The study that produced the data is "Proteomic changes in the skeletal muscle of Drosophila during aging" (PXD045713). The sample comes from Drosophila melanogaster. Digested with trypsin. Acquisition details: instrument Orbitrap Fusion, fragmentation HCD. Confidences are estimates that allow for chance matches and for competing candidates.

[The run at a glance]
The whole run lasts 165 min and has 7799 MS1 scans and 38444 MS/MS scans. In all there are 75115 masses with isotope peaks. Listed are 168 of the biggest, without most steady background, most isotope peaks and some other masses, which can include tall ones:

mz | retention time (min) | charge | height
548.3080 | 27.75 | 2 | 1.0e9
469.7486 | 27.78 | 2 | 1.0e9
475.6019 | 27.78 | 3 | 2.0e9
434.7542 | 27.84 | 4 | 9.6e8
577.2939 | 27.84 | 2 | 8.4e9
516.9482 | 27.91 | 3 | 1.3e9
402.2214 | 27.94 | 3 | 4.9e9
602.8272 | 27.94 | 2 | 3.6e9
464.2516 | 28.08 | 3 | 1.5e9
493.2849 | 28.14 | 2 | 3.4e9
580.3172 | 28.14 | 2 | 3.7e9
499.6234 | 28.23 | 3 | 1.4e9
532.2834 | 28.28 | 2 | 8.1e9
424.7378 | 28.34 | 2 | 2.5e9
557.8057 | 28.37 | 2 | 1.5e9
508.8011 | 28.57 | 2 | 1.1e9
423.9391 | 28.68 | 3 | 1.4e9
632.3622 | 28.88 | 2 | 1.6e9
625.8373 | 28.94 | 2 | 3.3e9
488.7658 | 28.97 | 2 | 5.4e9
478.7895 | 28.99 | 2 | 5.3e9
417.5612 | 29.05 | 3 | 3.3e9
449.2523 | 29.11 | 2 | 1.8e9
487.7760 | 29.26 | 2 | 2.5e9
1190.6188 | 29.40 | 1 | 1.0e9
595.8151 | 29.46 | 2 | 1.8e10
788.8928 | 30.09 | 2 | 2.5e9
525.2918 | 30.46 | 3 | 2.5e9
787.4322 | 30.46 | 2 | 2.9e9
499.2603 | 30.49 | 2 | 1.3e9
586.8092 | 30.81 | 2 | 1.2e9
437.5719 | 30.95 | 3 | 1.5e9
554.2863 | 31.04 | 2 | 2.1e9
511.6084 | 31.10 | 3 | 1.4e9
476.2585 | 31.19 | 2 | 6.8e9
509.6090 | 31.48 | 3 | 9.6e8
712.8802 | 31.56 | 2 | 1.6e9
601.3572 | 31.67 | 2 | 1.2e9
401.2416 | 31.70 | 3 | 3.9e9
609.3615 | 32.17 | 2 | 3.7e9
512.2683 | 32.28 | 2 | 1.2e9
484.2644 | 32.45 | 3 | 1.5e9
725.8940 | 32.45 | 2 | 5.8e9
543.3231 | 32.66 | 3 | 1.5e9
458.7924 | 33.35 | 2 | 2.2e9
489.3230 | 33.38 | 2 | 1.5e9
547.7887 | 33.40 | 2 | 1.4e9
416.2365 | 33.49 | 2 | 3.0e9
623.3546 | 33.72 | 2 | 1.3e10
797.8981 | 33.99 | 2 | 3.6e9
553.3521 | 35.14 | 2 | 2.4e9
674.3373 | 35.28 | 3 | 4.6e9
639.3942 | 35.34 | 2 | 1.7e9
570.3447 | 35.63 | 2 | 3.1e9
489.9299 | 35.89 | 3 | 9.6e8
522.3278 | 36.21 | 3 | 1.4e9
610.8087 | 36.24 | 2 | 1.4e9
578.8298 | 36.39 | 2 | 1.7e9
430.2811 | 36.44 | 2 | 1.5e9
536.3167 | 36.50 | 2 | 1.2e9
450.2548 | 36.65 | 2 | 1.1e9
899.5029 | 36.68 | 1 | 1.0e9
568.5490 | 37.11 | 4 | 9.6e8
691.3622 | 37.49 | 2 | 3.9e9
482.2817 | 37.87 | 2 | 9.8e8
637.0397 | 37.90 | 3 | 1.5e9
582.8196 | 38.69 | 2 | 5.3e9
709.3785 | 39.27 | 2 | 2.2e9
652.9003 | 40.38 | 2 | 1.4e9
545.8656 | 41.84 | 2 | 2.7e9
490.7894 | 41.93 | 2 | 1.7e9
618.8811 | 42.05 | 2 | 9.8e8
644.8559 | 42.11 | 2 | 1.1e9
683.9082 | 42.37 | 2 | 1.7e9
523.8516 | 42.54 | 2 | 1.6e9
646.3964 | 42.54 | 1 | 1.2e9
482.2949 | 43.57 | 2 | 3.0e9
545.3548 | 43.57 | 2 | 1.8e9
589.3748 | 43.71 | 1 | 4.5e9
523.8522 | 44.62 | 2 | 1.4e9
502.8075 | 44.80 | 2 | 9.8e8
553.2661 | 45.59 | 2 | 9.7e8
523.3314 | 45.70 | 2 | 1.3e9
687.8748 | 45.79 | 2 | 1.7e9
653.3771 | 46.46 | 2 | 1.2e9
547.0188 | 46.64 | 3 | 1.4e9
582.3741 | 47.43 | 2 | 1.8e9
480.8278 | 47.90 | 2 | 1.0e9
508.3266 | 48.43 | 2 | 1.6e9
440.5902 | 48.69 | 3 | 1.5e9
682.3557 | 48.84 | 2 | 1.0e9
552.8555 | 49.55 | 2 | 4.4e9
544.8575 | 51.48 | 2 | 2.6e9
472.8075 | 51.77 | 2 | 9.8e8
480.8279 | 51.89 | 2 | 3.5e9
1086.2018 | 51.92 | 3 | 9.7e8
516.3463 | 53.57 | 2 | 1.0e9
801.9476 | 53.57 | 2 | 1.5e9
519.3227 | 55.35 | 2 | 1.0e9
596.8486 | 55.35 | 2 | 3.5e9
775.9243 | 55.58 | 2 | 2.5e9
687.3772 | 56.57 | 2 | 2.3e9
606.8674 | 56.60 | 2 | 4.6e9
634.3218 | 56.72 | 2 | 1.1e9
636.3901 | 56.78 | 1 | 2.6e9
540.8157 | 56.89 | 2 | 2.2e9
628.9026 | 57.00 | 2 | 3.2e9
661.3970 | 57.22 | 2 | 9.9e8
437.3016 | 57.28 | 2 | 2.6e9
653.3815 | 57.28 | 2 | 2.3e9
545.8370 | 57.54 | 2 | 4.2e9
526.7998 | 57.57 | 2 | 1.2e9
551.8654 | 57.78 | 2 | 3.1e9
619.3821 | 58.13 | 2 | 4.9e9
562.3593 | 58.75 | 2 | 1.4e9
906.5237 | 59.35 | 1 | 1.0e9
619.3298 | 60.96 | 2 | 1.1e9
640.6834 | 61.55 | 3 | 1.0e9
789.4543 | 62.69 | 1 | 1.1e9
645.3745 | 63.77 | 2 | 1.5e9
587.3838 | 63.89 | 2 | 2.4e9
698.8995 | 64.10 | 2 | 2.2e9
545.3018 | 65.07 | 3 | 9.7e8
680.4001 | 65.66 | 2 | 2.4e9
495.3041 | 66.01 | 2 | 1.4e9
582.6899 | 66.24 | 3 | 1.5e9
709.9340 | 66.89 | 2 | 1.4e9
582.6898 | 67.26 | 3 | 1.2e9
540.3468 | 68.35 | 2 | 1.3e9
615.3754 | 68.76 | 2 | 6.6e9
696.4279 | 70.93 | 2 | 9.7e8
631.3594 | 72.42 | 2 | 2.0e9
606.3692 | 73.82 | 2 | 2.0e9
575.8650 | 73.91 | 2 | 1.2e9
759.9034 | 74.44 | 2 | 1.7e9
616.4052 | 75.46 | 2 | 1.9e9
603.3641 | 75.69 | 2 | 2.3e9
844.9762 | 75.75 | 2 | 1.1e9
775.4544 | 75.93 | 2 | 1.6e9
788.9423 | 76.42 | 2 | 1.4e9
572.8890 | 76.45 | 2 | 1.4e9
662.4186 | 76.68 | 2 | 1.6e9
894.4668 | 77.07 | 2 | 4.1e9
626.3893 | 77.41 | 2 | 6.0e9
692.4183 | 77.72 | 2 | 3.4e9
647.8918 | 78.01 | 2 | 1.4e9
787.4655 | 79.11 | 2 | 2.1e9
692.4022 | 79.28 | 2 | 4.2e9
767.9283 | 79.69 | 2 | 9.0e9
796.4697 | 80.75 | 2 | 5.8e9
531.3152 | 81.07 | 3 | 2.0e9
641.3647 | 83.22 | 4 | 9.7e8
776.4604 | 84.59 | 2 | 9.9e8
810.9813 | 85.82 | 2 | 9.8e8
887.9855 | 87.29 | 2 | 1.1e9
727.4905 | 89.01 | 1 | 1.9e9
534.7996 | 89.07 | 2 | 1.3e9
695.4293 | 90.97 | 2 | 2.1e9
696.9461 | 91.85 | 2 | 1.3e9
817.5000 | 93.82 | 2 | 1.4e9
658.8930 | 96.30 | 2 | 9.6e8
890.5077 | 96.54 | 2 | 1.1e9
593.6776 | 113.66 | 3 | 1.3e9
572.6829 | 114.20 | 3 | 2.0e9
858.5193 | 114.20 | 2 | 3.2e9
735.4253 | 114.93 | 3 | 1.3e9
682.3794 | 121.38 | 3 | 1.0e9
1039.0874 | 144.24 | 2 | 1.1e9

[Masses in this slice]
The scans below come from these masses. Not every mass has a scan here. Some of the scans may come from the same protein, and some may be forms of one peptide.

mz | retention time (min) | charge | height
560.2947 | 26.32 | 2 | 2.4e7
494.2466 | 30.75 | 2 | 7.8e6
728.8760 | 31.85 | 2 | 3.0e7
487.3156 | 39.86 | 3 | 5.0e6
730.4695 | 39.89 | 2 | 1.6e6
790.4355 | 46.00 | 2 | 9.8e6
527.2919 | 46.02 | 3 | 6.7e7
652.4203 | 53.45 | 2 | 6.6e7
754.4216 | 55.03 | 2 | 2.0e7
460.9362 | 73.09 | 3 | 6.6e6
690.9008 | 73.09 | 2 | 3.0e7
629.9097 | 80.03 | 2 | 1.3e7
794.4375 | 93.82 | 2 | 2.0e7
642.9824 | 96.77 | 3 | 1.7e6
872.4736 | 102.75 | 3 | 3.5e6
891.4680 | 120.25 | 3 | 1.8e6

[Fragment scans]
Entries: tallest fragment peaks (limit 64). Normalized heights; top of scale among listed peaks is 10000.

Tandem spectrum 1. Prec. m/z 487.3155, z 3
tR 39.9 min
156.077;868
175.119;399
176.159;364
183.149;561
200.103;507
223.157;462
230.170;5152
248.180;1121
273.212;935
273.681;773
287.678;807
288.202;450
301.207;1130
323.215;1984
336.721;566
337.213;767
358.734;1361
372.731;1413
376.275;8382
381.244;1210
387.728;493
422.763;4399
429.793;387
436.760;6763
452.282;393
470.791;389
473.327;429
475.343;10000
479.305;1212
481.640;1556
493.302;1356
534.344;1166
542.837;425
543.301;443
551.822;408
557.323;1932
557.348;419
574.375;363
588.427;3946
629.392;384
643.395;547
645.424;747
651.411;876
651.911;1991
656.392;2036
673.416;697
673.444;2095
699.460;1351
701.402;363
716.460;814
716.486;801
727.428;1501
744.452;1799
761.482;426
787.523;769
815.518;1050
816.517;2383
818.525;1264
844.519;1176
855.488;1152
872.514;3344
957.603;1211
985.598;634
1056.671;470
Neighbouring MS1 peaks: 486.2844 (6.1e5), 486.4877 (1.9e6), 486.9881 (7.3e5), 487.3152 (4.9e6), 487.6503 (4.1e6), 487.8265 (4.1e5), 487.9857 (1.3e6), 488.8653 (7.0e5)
Fragment matches: 376.275 -> y1 +K(+229.16); 475.343 -> y2 +V; 588.427 -> y3 +I; 716.486 -> y4 +Q; 787.523 -> y5 +A; 287.678 -> b3(2+) +(+229.16)-RST; 673.416 -> b4 +V; 337.213 -> b4(2+); 744.452 -> b5 +A; 372.731 -> b5(2+); 872.514 -> b6 +Q; 436.760 -> b6(2+); 985.598 -> b7 +I; 493.302 -> b7(2+); 542.837 -> b8(2+) +V; 699.460 -> y4-NH3; 557.323 -> b3-NH3; 656.392 -> b4-NH3; 727.428 -> b5-NH3; 855.488 -> b6-NH3; 645.424 -> a4; 716.460 -> a5; 844.519 -> a6; 957.603 -> a7; 481.640 -> prec-NH3(3+); 200.103 -> int(AQ); 230.170 -> cleaved tag
Top hit: (+229.16)-RSTVAQIVK(+229.16), probability 99%

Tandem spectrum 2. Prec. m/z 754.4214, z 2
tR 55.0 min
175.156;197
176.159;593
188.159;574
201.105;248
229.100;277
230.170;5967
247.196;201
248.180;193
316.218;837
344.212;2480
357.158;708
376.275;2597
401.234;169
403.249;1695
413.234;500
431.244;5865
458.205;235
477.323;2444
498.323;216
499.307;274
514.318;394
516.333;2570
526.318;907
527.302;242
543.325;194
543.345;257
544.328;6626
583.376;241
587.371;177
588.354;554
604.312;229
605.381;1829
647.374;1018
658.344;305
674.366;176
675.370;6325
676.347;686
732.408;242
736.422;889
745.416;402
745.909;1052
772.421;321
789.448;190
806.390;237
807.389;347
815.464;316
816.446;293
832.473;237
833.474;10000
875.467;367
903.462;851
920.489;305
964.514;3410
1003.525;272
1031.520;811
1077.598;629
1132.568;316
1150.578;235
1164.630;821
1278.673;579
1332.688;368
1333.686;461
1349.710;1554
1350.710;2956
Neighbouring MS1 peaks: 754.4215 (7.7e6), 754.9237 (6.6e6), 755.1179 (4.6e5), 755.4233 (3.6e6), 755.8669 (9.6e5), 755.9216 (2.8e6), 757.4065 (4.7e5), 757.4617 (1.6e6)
Fragment matches: 376.275 -> y1 +K(+229.16); 477.323 -> y2 +T; 605.381 -> y3 +Q; 736.422 -> y4 +M; 833.474 -> y5 +P; 964.514 -> y6 +M; 1077.598 -> y7 +I; 1164.630 -> y8 +S; 344.212 -> b1 +(+229.16)-N; 431.244 -> b2 +S; 544.328 -> b3 +I; 675.370 -> b4 +M; 772.421 -> b5 +P; 903.462 -> b6 +M; 1031.520 -> b7 +Q; 1132.568 -> b8 +T; 587.371 -> y3-H2O; 588.354 -> y3-NH3; 815.464 -> y5-H2O; 816.446 -> y5-NH3; 413.234 -> b2-H2O; 526.318 -> b3-H2O; 527.302 -> b3-NH3; 658.344 -> b4-NH3; 316.218 -> a1; 403.249 -> a2; 516.333 -> a3; 647.374 -> a4; 875.467 -> a6; 1003.525 -> a7; 745.416 -> prec-H2O(2+); 745.909 -> prec-NH3(2+); 201.105 -> int(MP-CO); 229.100 -> int(MP); 357.158 -> int(PMQ); 458.205 -> int(PMQT); 230.170 -> cleaved tag
Top hit: (+229.16)-NSIMPMQTK(+229.16), probability 99%

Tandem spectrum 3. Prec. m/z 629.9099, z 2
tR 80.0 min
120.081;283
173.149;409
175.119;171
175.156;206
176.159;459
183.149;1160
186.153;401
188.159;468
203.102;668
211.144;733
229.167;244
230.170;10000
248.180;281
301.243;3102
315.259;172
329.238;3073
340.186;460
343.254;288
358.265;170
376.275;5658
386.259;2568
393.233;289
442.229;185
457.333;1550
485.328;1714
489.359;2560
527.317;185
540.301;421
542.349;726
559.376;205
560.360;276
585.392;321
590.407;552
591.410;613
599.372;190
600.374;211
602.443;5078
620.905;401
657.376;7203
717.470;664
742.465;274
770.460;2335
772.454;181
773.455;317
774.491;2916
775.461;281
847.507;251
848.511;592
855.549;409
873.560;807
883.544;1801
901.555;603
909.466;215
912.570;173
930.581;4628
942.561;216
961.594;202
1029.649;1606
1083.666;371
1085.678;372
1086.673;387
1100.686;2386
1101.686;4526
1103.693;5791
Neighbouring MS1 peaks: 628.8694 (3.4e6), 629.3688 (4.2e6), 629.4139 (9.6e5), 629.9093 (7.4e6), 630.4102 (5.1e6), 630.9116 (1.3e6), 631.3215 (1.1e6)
Fragment matches: 376.275 -> y1 +K(+229.16); 489.359 -> y2 +L; 602.443 -> y3 +L; 717.470 -> y4 +D; 774.491 -> y5 +G; 873.560 -> y6 +V; 930.581 -> y7 +G; 329.238 -> b1 +(+229.16)-V; 386.259 -> b2 +G; 485.328 -> b3 +V; 542.349 -> b4 +G; 657.376 -> b5 +D; 770.460 -> b6 +L; 883.544 -> b7 +L; 855.549 -> y6-H2O; 912.570 -> y7-H2O; 301.243 -> a1; 358.265 -> a2; 457.333 -> a3; 742.465 -> a6; 620.905 -> prec-H2O(2+); 230.170 -> cleaved tag
Top hit: (+229.16)-VGVGDLLK(+229.16), probability 99%

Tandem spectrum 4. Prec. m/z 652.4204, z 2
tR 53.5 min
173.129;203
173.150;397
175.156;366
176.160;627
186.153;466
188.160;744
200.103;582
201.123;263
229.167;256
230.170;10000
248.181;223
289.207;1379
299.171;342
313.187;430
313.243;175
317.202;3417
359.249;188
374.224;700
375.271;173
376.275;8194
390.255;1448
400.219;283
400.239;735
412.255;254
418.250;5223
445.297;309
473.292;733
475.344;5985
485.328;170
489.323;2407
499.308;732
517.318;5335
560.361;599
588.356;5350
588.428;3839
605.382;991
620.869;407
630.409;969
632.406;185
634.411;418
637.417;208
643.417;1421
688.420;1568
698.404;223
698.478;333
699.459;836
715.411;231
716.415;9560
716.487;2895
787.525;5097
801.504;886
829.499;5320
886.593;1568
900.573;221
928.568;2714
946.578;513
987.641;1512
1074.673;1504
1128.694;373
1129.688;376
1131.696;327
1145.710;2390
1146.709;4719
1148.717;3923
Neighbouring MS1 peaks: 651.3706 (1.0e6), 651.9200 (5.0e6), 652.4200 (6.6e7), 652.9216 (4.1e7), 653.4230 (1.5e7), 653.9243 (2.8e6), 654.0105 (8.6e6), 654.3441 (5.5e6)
Relative to scan 1, the neutral mass is about 156.10 Da lighter. Recurring here: scan 1's y1, y2, y3, y4 and y5. Shifted by that mass: scan 1's b4 to 517.318 (b3 here), b5 to 588.356 (b4 here), b6 to 716.415 (b5 here), b7 to 829.499 (b6 here).
Fragment matches: 376.275 -> y1 +K(+229.16); 475.344 -> y2 +V; 588.428 -> y3 +I; 716.487 -> y4 +Q; 787.525 -> y5 +A; 886.593 -> y6 +V; 987.641 -> y7 +T; 317.202 -> b1 +(+229.16)-S; 418.250 -> b2 +T; 517.318 -> b3 +V; 588.356 -> b4 +A; 716.415 -> b5 +Q; 829.499 -> b6 +I; 928.568 -> b7 +V; 359.249 -> y1-NH3; 698.478 -> y4-H2O; 699.459 -> y4-NH3; 400.239 -> b2-H2O; 499.308 -> b3-H2O; 698.404 -> b5-H2O; 289.207 -> a1; 390.255 -> a2; 489.323 -> a3; 560.361 -> a4; 688.420 -> a5; 801.504 -> a6; 900.573 -> a7; 643.417 -> prec-H2O(2+); 173.129 -> int(TV-CO); 200.103 -> int(AQ); 201.123 -> int(TV); 299.171 -> int(VAQ); 313.187 -> int(AQI); 400.219 -> int(TVAQ); 412.255 -> int(VAQI); 230.170 -> cleaved tag
Top hit: (+229.16)-STVAQIVK(+229.16), probability 99%

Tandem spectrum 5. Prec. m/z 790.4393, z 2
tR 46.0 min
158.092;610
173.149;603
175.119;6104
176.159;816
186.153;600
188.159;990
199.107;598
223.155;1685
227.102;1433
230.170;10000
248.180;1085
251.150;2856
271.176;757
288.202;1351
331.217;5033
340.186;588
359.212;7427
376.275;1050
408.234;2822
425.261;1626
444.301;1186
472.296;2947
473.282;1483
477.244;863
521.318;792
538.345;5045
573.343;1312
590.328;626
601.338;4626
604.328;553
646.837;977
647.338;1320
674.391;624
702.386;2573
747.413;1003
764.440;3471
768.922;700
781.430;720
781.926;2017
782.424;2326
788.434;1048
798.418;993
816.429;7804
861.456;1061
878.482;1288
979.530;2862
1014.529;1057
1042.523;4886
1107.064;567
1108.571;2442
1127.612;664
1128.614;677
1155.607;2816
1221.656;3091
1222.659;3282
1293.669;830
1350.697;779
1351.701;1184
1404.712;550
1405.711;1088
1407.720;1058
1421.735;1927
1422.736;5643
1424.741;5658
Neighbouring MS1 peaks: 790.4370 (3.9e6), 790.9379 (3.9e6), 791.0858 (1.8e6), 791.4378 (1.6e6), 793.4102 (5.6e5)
Fragment matches: 175.119 -> y1 +R; 288.202 -> y2 +I; 425.261 -> y3 +H; 538.345 -> y4 +L; 764.440 -> y6 +PE; 878.482 -> y7 +N; 979.530 -> y8 +T; 1108.571 -> y9 +E; 1221.656 -> y10 +L; 359.212 -> b1 +(+229.16)-E; 472.296 -> b2 +L; 601.338 -> b3 +E; 702.386 -> b4 +T; 816.429 -> b5 +N; 1042.523 -> b7 +PE; 1155.607 -> b8 +L; 646.837 -> b9(2+) +H; 158.092 -> y1-NH3; 271.176 -> y2-NH3; 408.234 -> y3-NH3; 521.318 -> y4-NH3; 747.413 -> y6-NH3; 861.456 -> y7-NH3; 798.418 -> b5-H2O; 331.217 -> a1; 444.301 -> a2; 573.343 -> a3; 674.391 -> a4; 788.434 -> a5; 1014.529 -> a7; 1127.612 -> a8; 781.430 -> prec-H2O(2+); 781.926 -> prec-NH3(2+); 199.107 -> int(PE-CO); 223.155 -> int(LH-CO); 227.102 -> int(PE); 251.150 -> int(LH); 340.186 -> int(PEL); 477.244 -> int(PELH); 590.328 -> int(PELHI); 230.170 -> cleaved tag; 647.338 -> b9(2+)+i; 782.424 -> prec-NH3(2+)+i; 1128.614 -> a8+i; 1222.659 -> y10+i
Top hit: (+229.16)-ELETNPELHIR, probability 90%

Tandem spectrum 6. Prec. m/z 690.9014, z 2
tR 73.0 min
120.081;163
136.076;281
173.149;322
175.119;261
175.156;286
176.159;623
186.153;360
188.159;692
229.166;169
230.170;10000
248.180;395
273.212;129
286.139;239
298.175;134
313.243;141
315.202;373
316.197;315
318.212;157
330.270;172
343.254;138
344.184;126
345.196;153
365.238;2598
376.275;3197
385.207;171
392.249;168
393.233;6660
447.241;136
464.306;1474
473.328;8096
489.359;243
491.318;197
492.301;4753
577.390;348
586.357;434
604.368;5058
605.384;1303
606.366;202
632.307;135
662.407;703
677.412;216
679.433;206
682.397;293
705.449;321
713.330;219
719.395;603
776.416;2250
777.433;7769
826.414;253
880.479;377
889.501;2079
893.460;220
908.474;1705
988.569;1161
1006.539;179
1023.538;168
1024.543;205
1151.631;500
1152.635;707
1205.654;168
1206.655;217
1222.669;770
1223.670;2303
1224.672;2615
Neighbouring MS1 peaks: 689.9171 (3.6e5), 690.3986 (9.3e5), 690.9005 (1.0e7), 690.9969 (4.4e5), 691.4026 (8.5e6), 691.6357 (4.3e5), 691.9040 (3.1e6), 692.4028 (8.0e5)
Fragment matches: 376.275 -> y1 +K(+229.16); 473.328 -> y2 +P; 604.368 -> y3 +M; 719.395 -> y4 +D; 776.416 -> y5 +G; 889.501 -> y6 +L; 988.569 -> y7 +V; 393.233 -> b1 +(+229.16)-Y; 492.301 -> b2 +V; 605.384 -> b3 +L; 662.407 -> b4 +G; 777.433 -> b5 +D; 908.474 -> b6 +M; 586.357 -> y3-H2O; 365.238 -> a1; 464.306 -> a2; 577.390 -> a3; 880.479 -> a6; 286.139 -> int(LGD); 385.207 -> int(VLGD); 136.076 -> Y immonium; 230.170 -> cleaved tag
Top hit: (+229.16)-YVLGDMPK(+229.16), probability 99%

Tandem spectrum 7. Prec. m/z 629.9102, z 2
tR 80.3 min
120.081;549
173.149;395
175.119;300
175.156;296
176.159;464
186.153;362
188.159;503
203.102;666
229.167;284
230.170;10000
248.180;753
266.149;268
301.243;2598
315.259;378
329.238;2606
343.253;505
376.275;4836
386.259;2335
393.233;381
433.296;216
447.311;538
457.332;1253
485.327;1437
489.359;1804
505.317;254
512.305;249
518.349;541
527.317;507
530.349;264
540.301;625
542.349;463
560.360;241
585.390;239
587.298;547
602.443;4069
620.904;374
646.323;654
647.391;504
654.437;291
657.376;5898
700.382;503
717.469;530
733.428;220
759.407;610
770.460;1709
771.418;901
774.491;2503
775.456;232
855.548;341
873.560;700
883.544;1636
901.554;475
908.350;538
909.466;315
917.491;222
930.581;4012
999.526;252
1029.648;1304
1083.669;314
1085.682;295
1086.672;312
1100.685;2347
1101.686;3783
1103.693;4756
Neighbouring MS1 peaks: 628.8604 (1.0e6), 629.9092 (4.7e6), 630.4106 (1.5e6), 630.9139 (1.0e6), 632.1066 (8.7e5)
Same precursor as scan 3 and at about the same time. The peaks in common include scan 3's b7, y1, y2, y3, y4, y5, y6 and y7.
Fragment matches: 376.275 -> y1 +K(+229.16); 489.359 -> y2 +L; 602.443 -> y3 +L; 717.469 -> y4 +D; 774.491 -> y5 +G; 873.560 -> y6 +V; 930.581 -> y7 +G; 329.238 -> b1 +(+229.16)-V; 386.259 -> b2 +G; 485.327 -> b3 +V; 542.349 -> b4 +G; 657.376 -> b5 +D; 770.460 -> b6 +L; 883.544 -> b7 +L; 855.548 -> y6-H2O; 301.243 -> a1; 457.332 -> a3; 620.904 -> prec-H2O(2+); 230.170 -> cleaved tag
Top hit: (+229.16)-VGVGDLLK(+229.16), probability 99%

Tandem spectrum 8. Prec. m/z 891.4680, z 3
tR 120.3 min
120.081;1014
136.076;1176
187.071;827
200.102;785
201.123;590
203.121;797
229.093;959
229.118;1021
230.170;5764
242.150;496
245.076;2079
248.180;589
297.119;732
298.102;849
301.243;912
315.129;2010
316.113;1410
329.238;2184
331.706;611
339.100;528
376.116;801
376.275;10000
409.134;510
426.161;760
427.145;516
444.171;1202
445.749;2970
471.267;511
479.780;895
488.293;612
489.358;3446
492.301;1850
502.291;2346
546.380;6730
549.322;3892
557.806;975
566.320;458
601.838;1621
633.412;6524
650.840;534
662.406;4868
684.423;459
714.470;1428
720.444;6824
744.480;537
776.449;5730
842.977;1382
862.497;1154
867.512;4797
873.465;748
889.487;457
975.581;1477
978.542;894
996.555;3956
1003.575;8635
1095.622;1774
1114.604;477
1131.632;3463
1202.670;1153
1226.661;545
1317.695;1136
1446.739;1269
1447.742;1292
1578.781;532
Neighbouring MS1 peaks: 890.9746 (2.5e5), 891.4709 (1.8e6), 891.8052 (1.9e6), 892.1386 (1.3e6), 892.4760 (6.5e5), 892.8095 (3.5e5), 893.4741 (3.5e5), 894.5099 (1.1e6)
Fragment matches: 376.275 -> y1 +K(+229.16); 489.358 -> y2 +L; 546.380 -> y3 +G; 633.412 -> y4 +S; 720.444 -> y5 +S; 867.512 -> y6 +F; 996.555 -> y7 +E; 1095.622 -> y8 +V; 1226.661 -> y9 +M; 329.238 -> b1 +(+229.16)-V; 492.301 -> b2 +Y; 549.322 -> b3 +G; 662.406 -> b4 +L; 776.449 -> b5 +N; 1003.575 -> b7 +NI; 1131.632 -> b8 +Q; 1202.670 -> b9 +A; 1317.695 -> b10 +D; 1446.739 -> b11 +E; 978.542 -> y7-H2O; 873.465 -> b6-NH3; 1114.604 -> b8-NH3; 301.243 -> a1; 975.581 -> a7; 187.071 -> int(AD); 200.102 -> int(QA); 201.123 -> int(VE-CO); 229.093 -> int(NN); 229.118 -> int(VE); 242.150 -> int(IQ); 245.076 -> int(DE); 298.102 -> int(ADE-H2O); 315.129 -> int(QAD); 316.113 -> int(ADE); 376.116 -> int(DEM); 444.171 -> int(QADE); 120.081 -> F immonium; 136.076 -> Y immonium; 230.170 -> cleaved tag; 1447.742 -> b11+i
Top hit: (+229.16)-VYGLNNIQADEMVEFSSGLK(+229.16), probability 99%

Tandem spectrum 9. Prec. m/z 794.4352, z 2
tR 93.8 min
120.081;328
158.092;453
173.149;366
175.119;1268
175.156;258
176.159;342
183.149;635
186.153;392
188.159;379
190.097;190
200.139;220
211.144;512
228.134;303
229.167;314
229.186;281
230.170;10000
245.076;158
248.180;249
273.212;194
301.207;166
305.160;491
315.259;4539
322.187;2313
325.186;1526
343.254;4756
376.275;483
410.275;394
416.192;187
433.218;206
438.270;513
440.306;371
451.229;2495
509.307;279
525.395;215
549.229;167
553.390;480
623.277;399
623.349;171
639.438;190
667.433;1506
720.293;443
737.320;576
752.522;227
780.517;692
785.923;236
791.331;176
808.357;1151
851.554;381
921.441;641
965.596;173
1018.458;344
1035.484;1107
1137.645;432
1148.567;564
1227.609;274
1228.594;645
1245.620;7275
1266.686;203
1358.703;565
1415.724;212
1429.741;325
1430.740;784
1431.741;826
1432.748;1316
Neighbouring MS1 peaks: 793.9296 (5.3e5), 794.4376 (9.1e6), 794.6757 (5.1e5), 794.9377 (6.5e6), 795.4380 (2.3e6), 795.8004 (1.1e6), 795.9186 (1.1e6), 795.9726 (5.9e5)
Fragment matches: 175.119 -> y1 +R; 322.187 -> y2 +F; 451.229 -> y3 +E; 623.277 -> y5 +GD; 737.320 -> y6 +N; 808.357 -> y7 +A; 921.441 -> y8 +I; 1035.484 -> y9 +N; 1148.567 -> y10 +L; 1245.620 -> y11 +P; 343.254 -> b1 +(+229.16)-L; 440.306 -> b2 +P; 553.390 -> b3 +L; 667.433 -> b4 +N; 780.517 -> b5 +I; 851.554 -> b6 +A; 965.596 -> b7 +N; 1137.645 -> b9 +GD; 1266.686 -> b10 +E; 158.092 -> y1-NH3; 305.160 -> y2-NH3; 433.218 -> y3-H2O; 549.229 -> y4-NH3; 720.293 -> y6-NH3; 791.331 -> y7-NH3; 1018.458 -> y9-NH3; 1227.609 -> y11-H2O; 1228.594 -> y11-NH3; 315.259 -> a1; 525.395 -> a3; 639.438 -> a4; 752.522 -> a5; 785.923 -> prec-NH3(2+); 183.149 -> int(PL-CO); 200.139 -> int(LN-CO); 211.144 -> int(PL); 228.134 -> int(LN); 245.076 -> int(DE); 325.186 -> int(PLN); 438.270 -> int(PLNI); 509.307 -> int(PLNIA); 623.349 -> int(PLNIAN); 120.081 -> F immonium; 230.170 -> cleaved tag
Top hit: (+229.16)-LPLNIANGDEFR, probability 99%

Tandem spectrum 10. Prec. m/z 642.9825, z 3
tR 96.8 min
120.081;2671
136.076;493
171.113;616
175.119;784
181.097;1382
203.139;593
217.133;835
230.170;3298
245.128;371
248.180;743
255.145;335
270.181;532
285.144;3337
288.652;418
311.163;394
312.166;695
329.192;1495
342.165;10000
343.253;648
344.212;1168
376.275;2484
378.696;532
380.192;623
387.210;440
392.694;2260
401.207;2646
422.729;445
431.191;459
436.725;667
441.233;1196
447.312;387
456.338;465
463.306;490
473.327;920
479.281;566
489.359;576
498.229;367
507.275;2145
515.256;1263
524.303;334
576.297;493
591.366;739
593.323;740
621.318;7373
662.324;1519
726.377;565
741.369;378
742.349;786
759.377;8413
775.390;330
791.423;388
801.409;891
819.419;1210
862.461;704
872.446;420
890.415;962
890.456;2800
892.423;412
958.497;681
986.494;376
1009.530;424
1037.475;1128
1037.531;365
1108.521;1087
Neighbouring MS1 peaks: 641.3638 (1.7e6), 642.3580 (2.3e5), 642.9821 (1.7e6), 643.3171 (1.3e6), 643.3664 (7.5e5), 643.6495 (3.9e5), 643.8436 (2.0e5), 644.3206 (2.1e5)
Fragment matches: 175.119 -> y1 +R; 329.192 -> y3 +GP; 515.256 -> y5 +GE; 662.324 -> y6 +F; 759.377 -> y7 +P; 380.192 -> y7(2+); 890.415 -> y8 +M; 1108.521 -> y10 +AF; 344.212 -> b1 +(+229.16)-N; 507.275 -> b2 +Y; 621.318 -> b3 +N; 819.419 -> b5 +PT; 890.456 -> b6 +A; 1037.531 -> b7 +F; 255.145 -> y2-NH3; 312.166 -> y3-NH3; 498.229 -> y5-NH3; 741.369 -> y7-H2O; 742.349 -> y7-NH3; 801.409 -> b5-H2O; 872.446 -> b6-H2O; 479.281 -> a2; 593.323 -> a3; 791.423 -> a5; 862.461 -> a6; 1009.530 -> a7; 217.133 -> int(PF-CO); 245.128 -> int(PF); 431.191 -> int(PFGE); 120.081 -> F immonium; 136.076 -> Y immonium; 230.170 -> cleaved tag
Top hit: (+229.16)-NYNPTAFMPFGEGPR, probability 99%

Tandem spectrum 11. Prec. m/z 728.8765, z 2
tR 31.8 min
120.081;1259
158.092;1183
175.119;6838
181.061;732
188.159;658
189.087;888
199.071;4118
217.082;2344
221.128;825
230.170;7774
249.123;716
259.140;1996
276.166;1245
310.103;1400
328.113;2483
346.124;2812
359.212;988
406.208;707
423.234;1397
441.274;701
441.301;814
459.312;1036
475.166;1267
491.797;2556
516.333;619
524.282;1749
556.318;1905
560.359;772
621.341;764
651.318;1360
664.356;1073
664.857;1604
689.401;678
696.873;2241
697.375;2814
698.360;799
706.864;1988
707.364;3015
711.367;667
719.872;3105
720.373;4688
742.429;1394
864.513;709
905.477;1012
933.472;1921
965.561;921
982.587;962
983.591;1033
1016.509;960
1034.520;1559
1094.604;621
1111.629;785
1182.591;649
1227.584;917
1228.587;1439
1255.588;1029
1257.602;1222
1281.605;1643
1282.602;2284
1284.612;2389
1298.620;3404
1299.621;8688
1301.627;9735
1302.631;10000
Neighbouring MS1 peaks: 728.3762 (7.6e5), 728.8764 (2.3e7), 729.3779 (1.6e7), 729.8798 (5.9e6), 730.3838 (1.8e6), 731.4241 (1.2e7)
Fragment matches: 175.119 -> y1 +R; 276.166 -> y2 +T; 423.234 -> y3 +F; 524.282 -> y4 +T; 441.274 -> y5(2+) +K(+229.16); 982.587 -> y6 +T; 491.797 -> y6(2+); 1111.629 -> y7 +E; 556.318 -> y7(2+); 664.356 -> y9(2+) +SE; 217.082 -> b2 +(+42.01)-SS; 346.124 -> b3 +E; 475.166 -> b4 +E; 933.472 -> b6 +TK(+229.16); 1034.520 -> b7 +T; 158.092 -> y1-NH3; 259.140 -> y2-NH3; 406.208 -> y3-NH3; 864.513 -> y5-NH3; 965.561 -> y6-NH3; 1094.604 -> y7-NH3; 199.071 -> b2-H2O; 328.113 -> b3-H2O; 1016.509 -> b7-H2O; 189.087 -> a2; 905.477 -> a6; 719.872 -> prec-H2O(2+); 221.128 -> int(TF-CO); 249.123 -> int(TF); 441.301 -> int(TK(+229.16)-H2O); 459.312 -> int(TK(+229.16)); 560.359 -> int(TK(+229.16)T); 689.401 -> int(ETK(+229.16)T); 120.081 -> F immonium; 230.170 -> cleaved tag; 664.857 -> y9(2+)+i; 720.373 -> prec-H2O(2+)+i; 983.591 -> y6+i
Top hit: (+42.01)-SSEETK(+229.16)TFTR, probability 99%

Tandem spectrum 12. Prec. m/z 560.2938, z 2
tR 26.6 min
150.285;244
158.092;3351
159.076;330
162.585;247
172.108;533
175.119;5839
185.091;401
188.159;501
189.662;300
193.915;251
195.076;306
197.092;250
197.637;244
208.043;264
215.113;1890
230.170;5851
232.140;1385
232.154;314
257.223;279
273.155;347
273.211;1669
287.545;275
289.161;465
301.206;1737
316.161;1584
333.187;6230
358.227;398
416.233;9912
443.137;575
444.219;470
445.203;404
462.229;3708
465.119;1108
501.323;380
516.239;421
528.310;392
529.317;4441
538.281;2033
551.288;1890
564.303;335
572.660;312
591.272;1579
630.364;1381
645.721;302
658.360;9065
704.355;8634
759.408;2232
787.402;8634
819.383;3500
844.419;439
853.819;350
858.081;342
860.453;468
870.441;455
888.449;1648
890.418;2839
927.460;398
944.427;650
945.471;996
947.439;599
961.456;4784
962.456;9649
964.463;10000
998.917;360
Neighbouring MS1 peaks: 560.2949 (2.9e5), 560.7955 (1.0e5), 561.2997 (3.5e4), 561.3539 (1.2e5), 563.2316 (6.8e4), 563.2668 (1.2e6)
Fragment matches: 175.119 -> y1 +R; 232.140 -> y2 +G; 333.187 -> y3 +T; 462.229 -> y4 +E; 591.272 -> y5 +E; 704.355 -> y6 +L; 819.383 -> y7 +D; 301.206 -> b1 +(+229.16)-A; 416.233 -> b2 +D; 529.317 -> b3 +L; 658.360 -> b4 +E; 787.402 -> b5 +E; 888.449 -> b6 +T; 945.471 -> b7 +G; 158.092 -> y1-NH3; 215.113 -> y2-NH3; 316.161 -> y3-NH3; 444.219 -> y4-H2O; 445.203 -> y4-NH3; 870.441 -> b6-H2O; 927.460 -> b7-H2O; 273.211 -> a1; 501.323 -> a3; 630.364 -> a4; 759.408 -> a5; 860.453 -> a6; 551.288 -> prec-H2O(2+); 159.076 -> int(TG); 230.170 -> cleaved tag
Top hit: (+229.16)-ADLEETGR, probability 99%

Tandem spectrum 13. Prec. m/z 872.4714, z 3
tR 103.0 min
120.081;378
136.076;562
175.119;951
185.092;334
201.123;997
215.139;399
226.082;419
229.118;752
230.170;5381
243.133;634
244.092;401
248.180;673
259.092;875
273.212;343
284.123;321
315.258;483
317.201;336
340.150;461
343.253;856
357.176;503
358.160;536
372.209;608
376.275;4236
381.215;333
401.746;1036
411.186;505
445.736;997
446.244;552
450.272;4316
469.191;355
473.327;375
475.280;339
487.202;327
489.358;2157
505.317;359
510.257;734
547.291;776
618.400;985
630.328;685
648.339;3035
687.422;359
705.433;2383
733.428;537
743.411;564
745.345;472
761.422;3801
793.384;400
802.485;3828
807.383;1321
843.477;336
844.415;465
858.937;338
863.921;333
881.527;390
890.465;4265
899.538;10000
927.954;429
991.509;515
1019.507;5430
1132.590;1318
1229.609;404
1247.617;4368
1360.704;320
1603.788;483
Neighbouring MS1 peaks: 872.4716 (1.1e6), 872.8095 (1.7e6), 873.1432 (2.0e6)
Fragment matches: 376.275 -> y1 +K(+229.16); 489.358 -> y2 +L; 618.400 -> y3 +E; 705.433 -> y4 +S; 802.485 -> y5 +P; 401.746 -> y5(2+); 899.538 -> y6 +P; 450.272 -> y6(2+); 317.201 -> b1 +(+229.16)-S; 446.244 -> b2 +E; 547.291 -> b3 +T; 648.339 -> b4 +T; 761.422 -> b5 +I; 890.465 -> b6 +E; 1019.507 -> b7 +E; 1132.590 -> b8 +I; 1247.617 -> b9 +D; 1360.704 -> b10 +I; 1603.788 -> b12 +EN; 687.422 -> y4-H2O; 881.527 -> y6-H2O; 630.328 -> b4-H2O; 743.411 -> b5-H2O; 1229.609 -> b9-H2O; 733.428 -> a5; 991.509 -> a7; 185.092 -> int(PS); 201.123 -> int(ID-CO); 215.139 -> int(TI); 226.082 -> int(EN-H2O); 229.118 -> int(ID); 243.133 -> int(IE); 244.092 -> int(EN); 259.092 -> int(EE); 340.150 -> int(EID-H2O); 357.176 -> int(IEN); 358.160 -> int(EID); 411.186 -> int(PPSE); 487.202 -> int(EEID); 230.170 -> cleaved tag
Top hit: (+229.16)-SETTIEEIDIENLPPSELK(+229.16), probability 99%

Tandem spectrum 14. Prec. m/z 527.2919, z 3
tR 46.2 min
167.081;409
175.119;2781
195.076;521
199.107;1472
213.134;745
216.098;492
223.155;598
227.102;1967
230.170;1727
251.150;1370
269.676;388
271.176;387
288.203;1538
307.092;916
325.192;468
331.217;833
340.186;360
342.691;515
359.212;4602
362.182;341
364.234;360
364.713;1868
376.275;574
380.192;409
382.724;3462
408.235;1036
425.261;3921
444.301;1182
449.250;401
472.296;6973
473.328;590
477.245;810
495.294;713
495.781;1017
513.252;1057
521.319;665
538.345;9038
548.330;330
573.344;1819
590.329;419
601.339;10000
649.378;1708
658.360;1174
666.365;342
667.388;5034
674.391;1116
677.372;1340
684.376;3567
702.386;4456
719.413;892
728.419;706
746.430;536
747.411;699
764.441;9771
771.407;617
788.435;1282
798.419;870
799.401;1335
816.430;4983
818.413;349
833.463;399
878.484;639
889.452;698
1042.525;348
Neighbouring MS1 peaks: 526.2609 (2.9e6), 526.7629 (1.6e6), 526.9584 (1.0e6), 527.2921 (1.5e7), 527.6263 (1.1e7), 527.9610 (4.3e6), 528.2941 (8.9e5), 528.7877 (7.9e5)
Same neutral mass as scan 5, in a different charge state and at about the same time. Recurring here: scan 5's b5, b7, y1, y2, y3, y4, y6 and y7.
Fragment matches: 175.119 -> y1 +R; 288.203 -> y2 +I; 425.261 -> y3 +H; 213.134 -> y3(2+); 538.345 -> y4 +L; 269.676 -> y4(2+); 667.388 -> y5 +E; 764.441 -> y6 +P; 382.724 -> y6(2+); 878.484 -> y7 +N; 359.212 -> b1 +(+229.16)-E; 472.296 -> b2 +L; 601.339 -> b3 +E; 702.386 -> b4 +T; 816.430 -> b5 +N; 1042.525 -> b7 +PE; 271.176 -> y2-NH3; 408.235 -> y3-NH3; 521.319 -> y4-NH3; 649.378 -> y5-H2O; 325.192 -> y5-H2O(2+); 746.430 -> y6-H2O; 747.411 -> y6-NH3; 684.376 -> b4-H2O; 798.419 -> b5-H2O; 799.401 -> b5-NH3; 331.217 -> a1; 444.301 -> a2; 573.344 -> a3; 674.391 -> a4; 788.435 -> a5; 199.107 -> int(PE-CO); 216.098 -> int(TN); 223.155 -> int(LH-CO); 227.102 -> int(PE); 251.150 -> int(LH); 340.186 -> int(PEL); 362.182 -> int(ELH-H2O); 364.234 -> int(LHI); 380.192 -> int(ELH); 477.245 -> int(PELH); 590.329 -> int(PELHI); 230.170 -> cleaved tag
Top hit: (+229.16)-ELETNPELHIR, probability 99%

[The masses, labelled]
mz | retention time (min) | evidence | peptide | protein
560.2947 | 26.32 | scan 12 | (+229.16)-ADLEETGR | blw
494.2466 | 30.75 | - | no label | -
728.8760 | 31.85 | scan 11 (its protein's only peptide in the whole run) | (+42.01)-SSEETK(+229.16)TFTR | Cyt-b5 (rests on one peptide)
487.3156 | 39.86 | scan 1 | (+229.16)-RSTVAQIVK(+229.16) | blw
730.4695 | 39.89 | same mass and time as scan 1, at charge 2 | (+229.16)-RSTVAQIVK(+229.16) | blw
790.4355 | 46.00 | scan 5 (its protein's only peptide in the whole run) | (+229.16)-ELETNPELHIR | Gp93 (rests on one peptide)
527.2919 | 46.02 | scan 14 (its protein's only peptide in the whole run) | (+229.16)-ELETNPELHIR | Gp93 (rests on one peptide)
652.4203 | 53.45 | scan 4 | (+229.16)-STVAQIVK(+229.16) | blw
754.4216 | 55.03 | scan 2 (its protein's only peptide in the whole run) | (+229.16)-NSIMPMQTK(+229.16) | HDC14603 (Q6IJM7) (rests on one peptide)
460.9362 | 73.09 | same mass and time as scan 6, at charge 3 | (+229.16)-YVLGDMPK(+229.16) | Pfas
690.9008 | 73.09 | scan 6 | (+229.16)-YVLGDMPK(+229.16) | Pfas
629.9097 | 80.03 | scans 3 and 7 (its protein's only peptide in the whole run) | (+229.16)-VGVGDLLK(+229.16) | alpha-Est1 (rests on one peptide)
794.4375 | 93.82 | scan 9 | (+229.16)-LPLNIANGDEFR | Naa15-16
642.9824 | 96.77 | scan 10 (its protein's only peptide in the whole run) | (+229.16)-NYNPTAFMPFGEGPR | Cyp6d4 (rests on one peptide)
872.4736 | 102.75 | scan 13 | (+229.16)-SETTIEEIDIENLPPSELK(+229.16) | Naa15-16
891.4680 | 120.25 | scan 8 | (+229.16)-VYGLNNIQADEMVEFSSGLK(+229.16) | blw

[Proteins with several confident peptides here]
- Scans 1, 4, 8 and 12: 4 peptides of ATP synthase subunit alpha, mitochondrial (blw, P35381). These scans cover residues 65-72, 83-102 and 252-260 of its 552 residues.
- Scans 9 and 13: 2 peptides of N(Alpha)-acetyltransferase 15/16, isoform A (Naa15-16, Q9VWI2). These scans cover residues 296-307 and 578-596 of its 890 residues.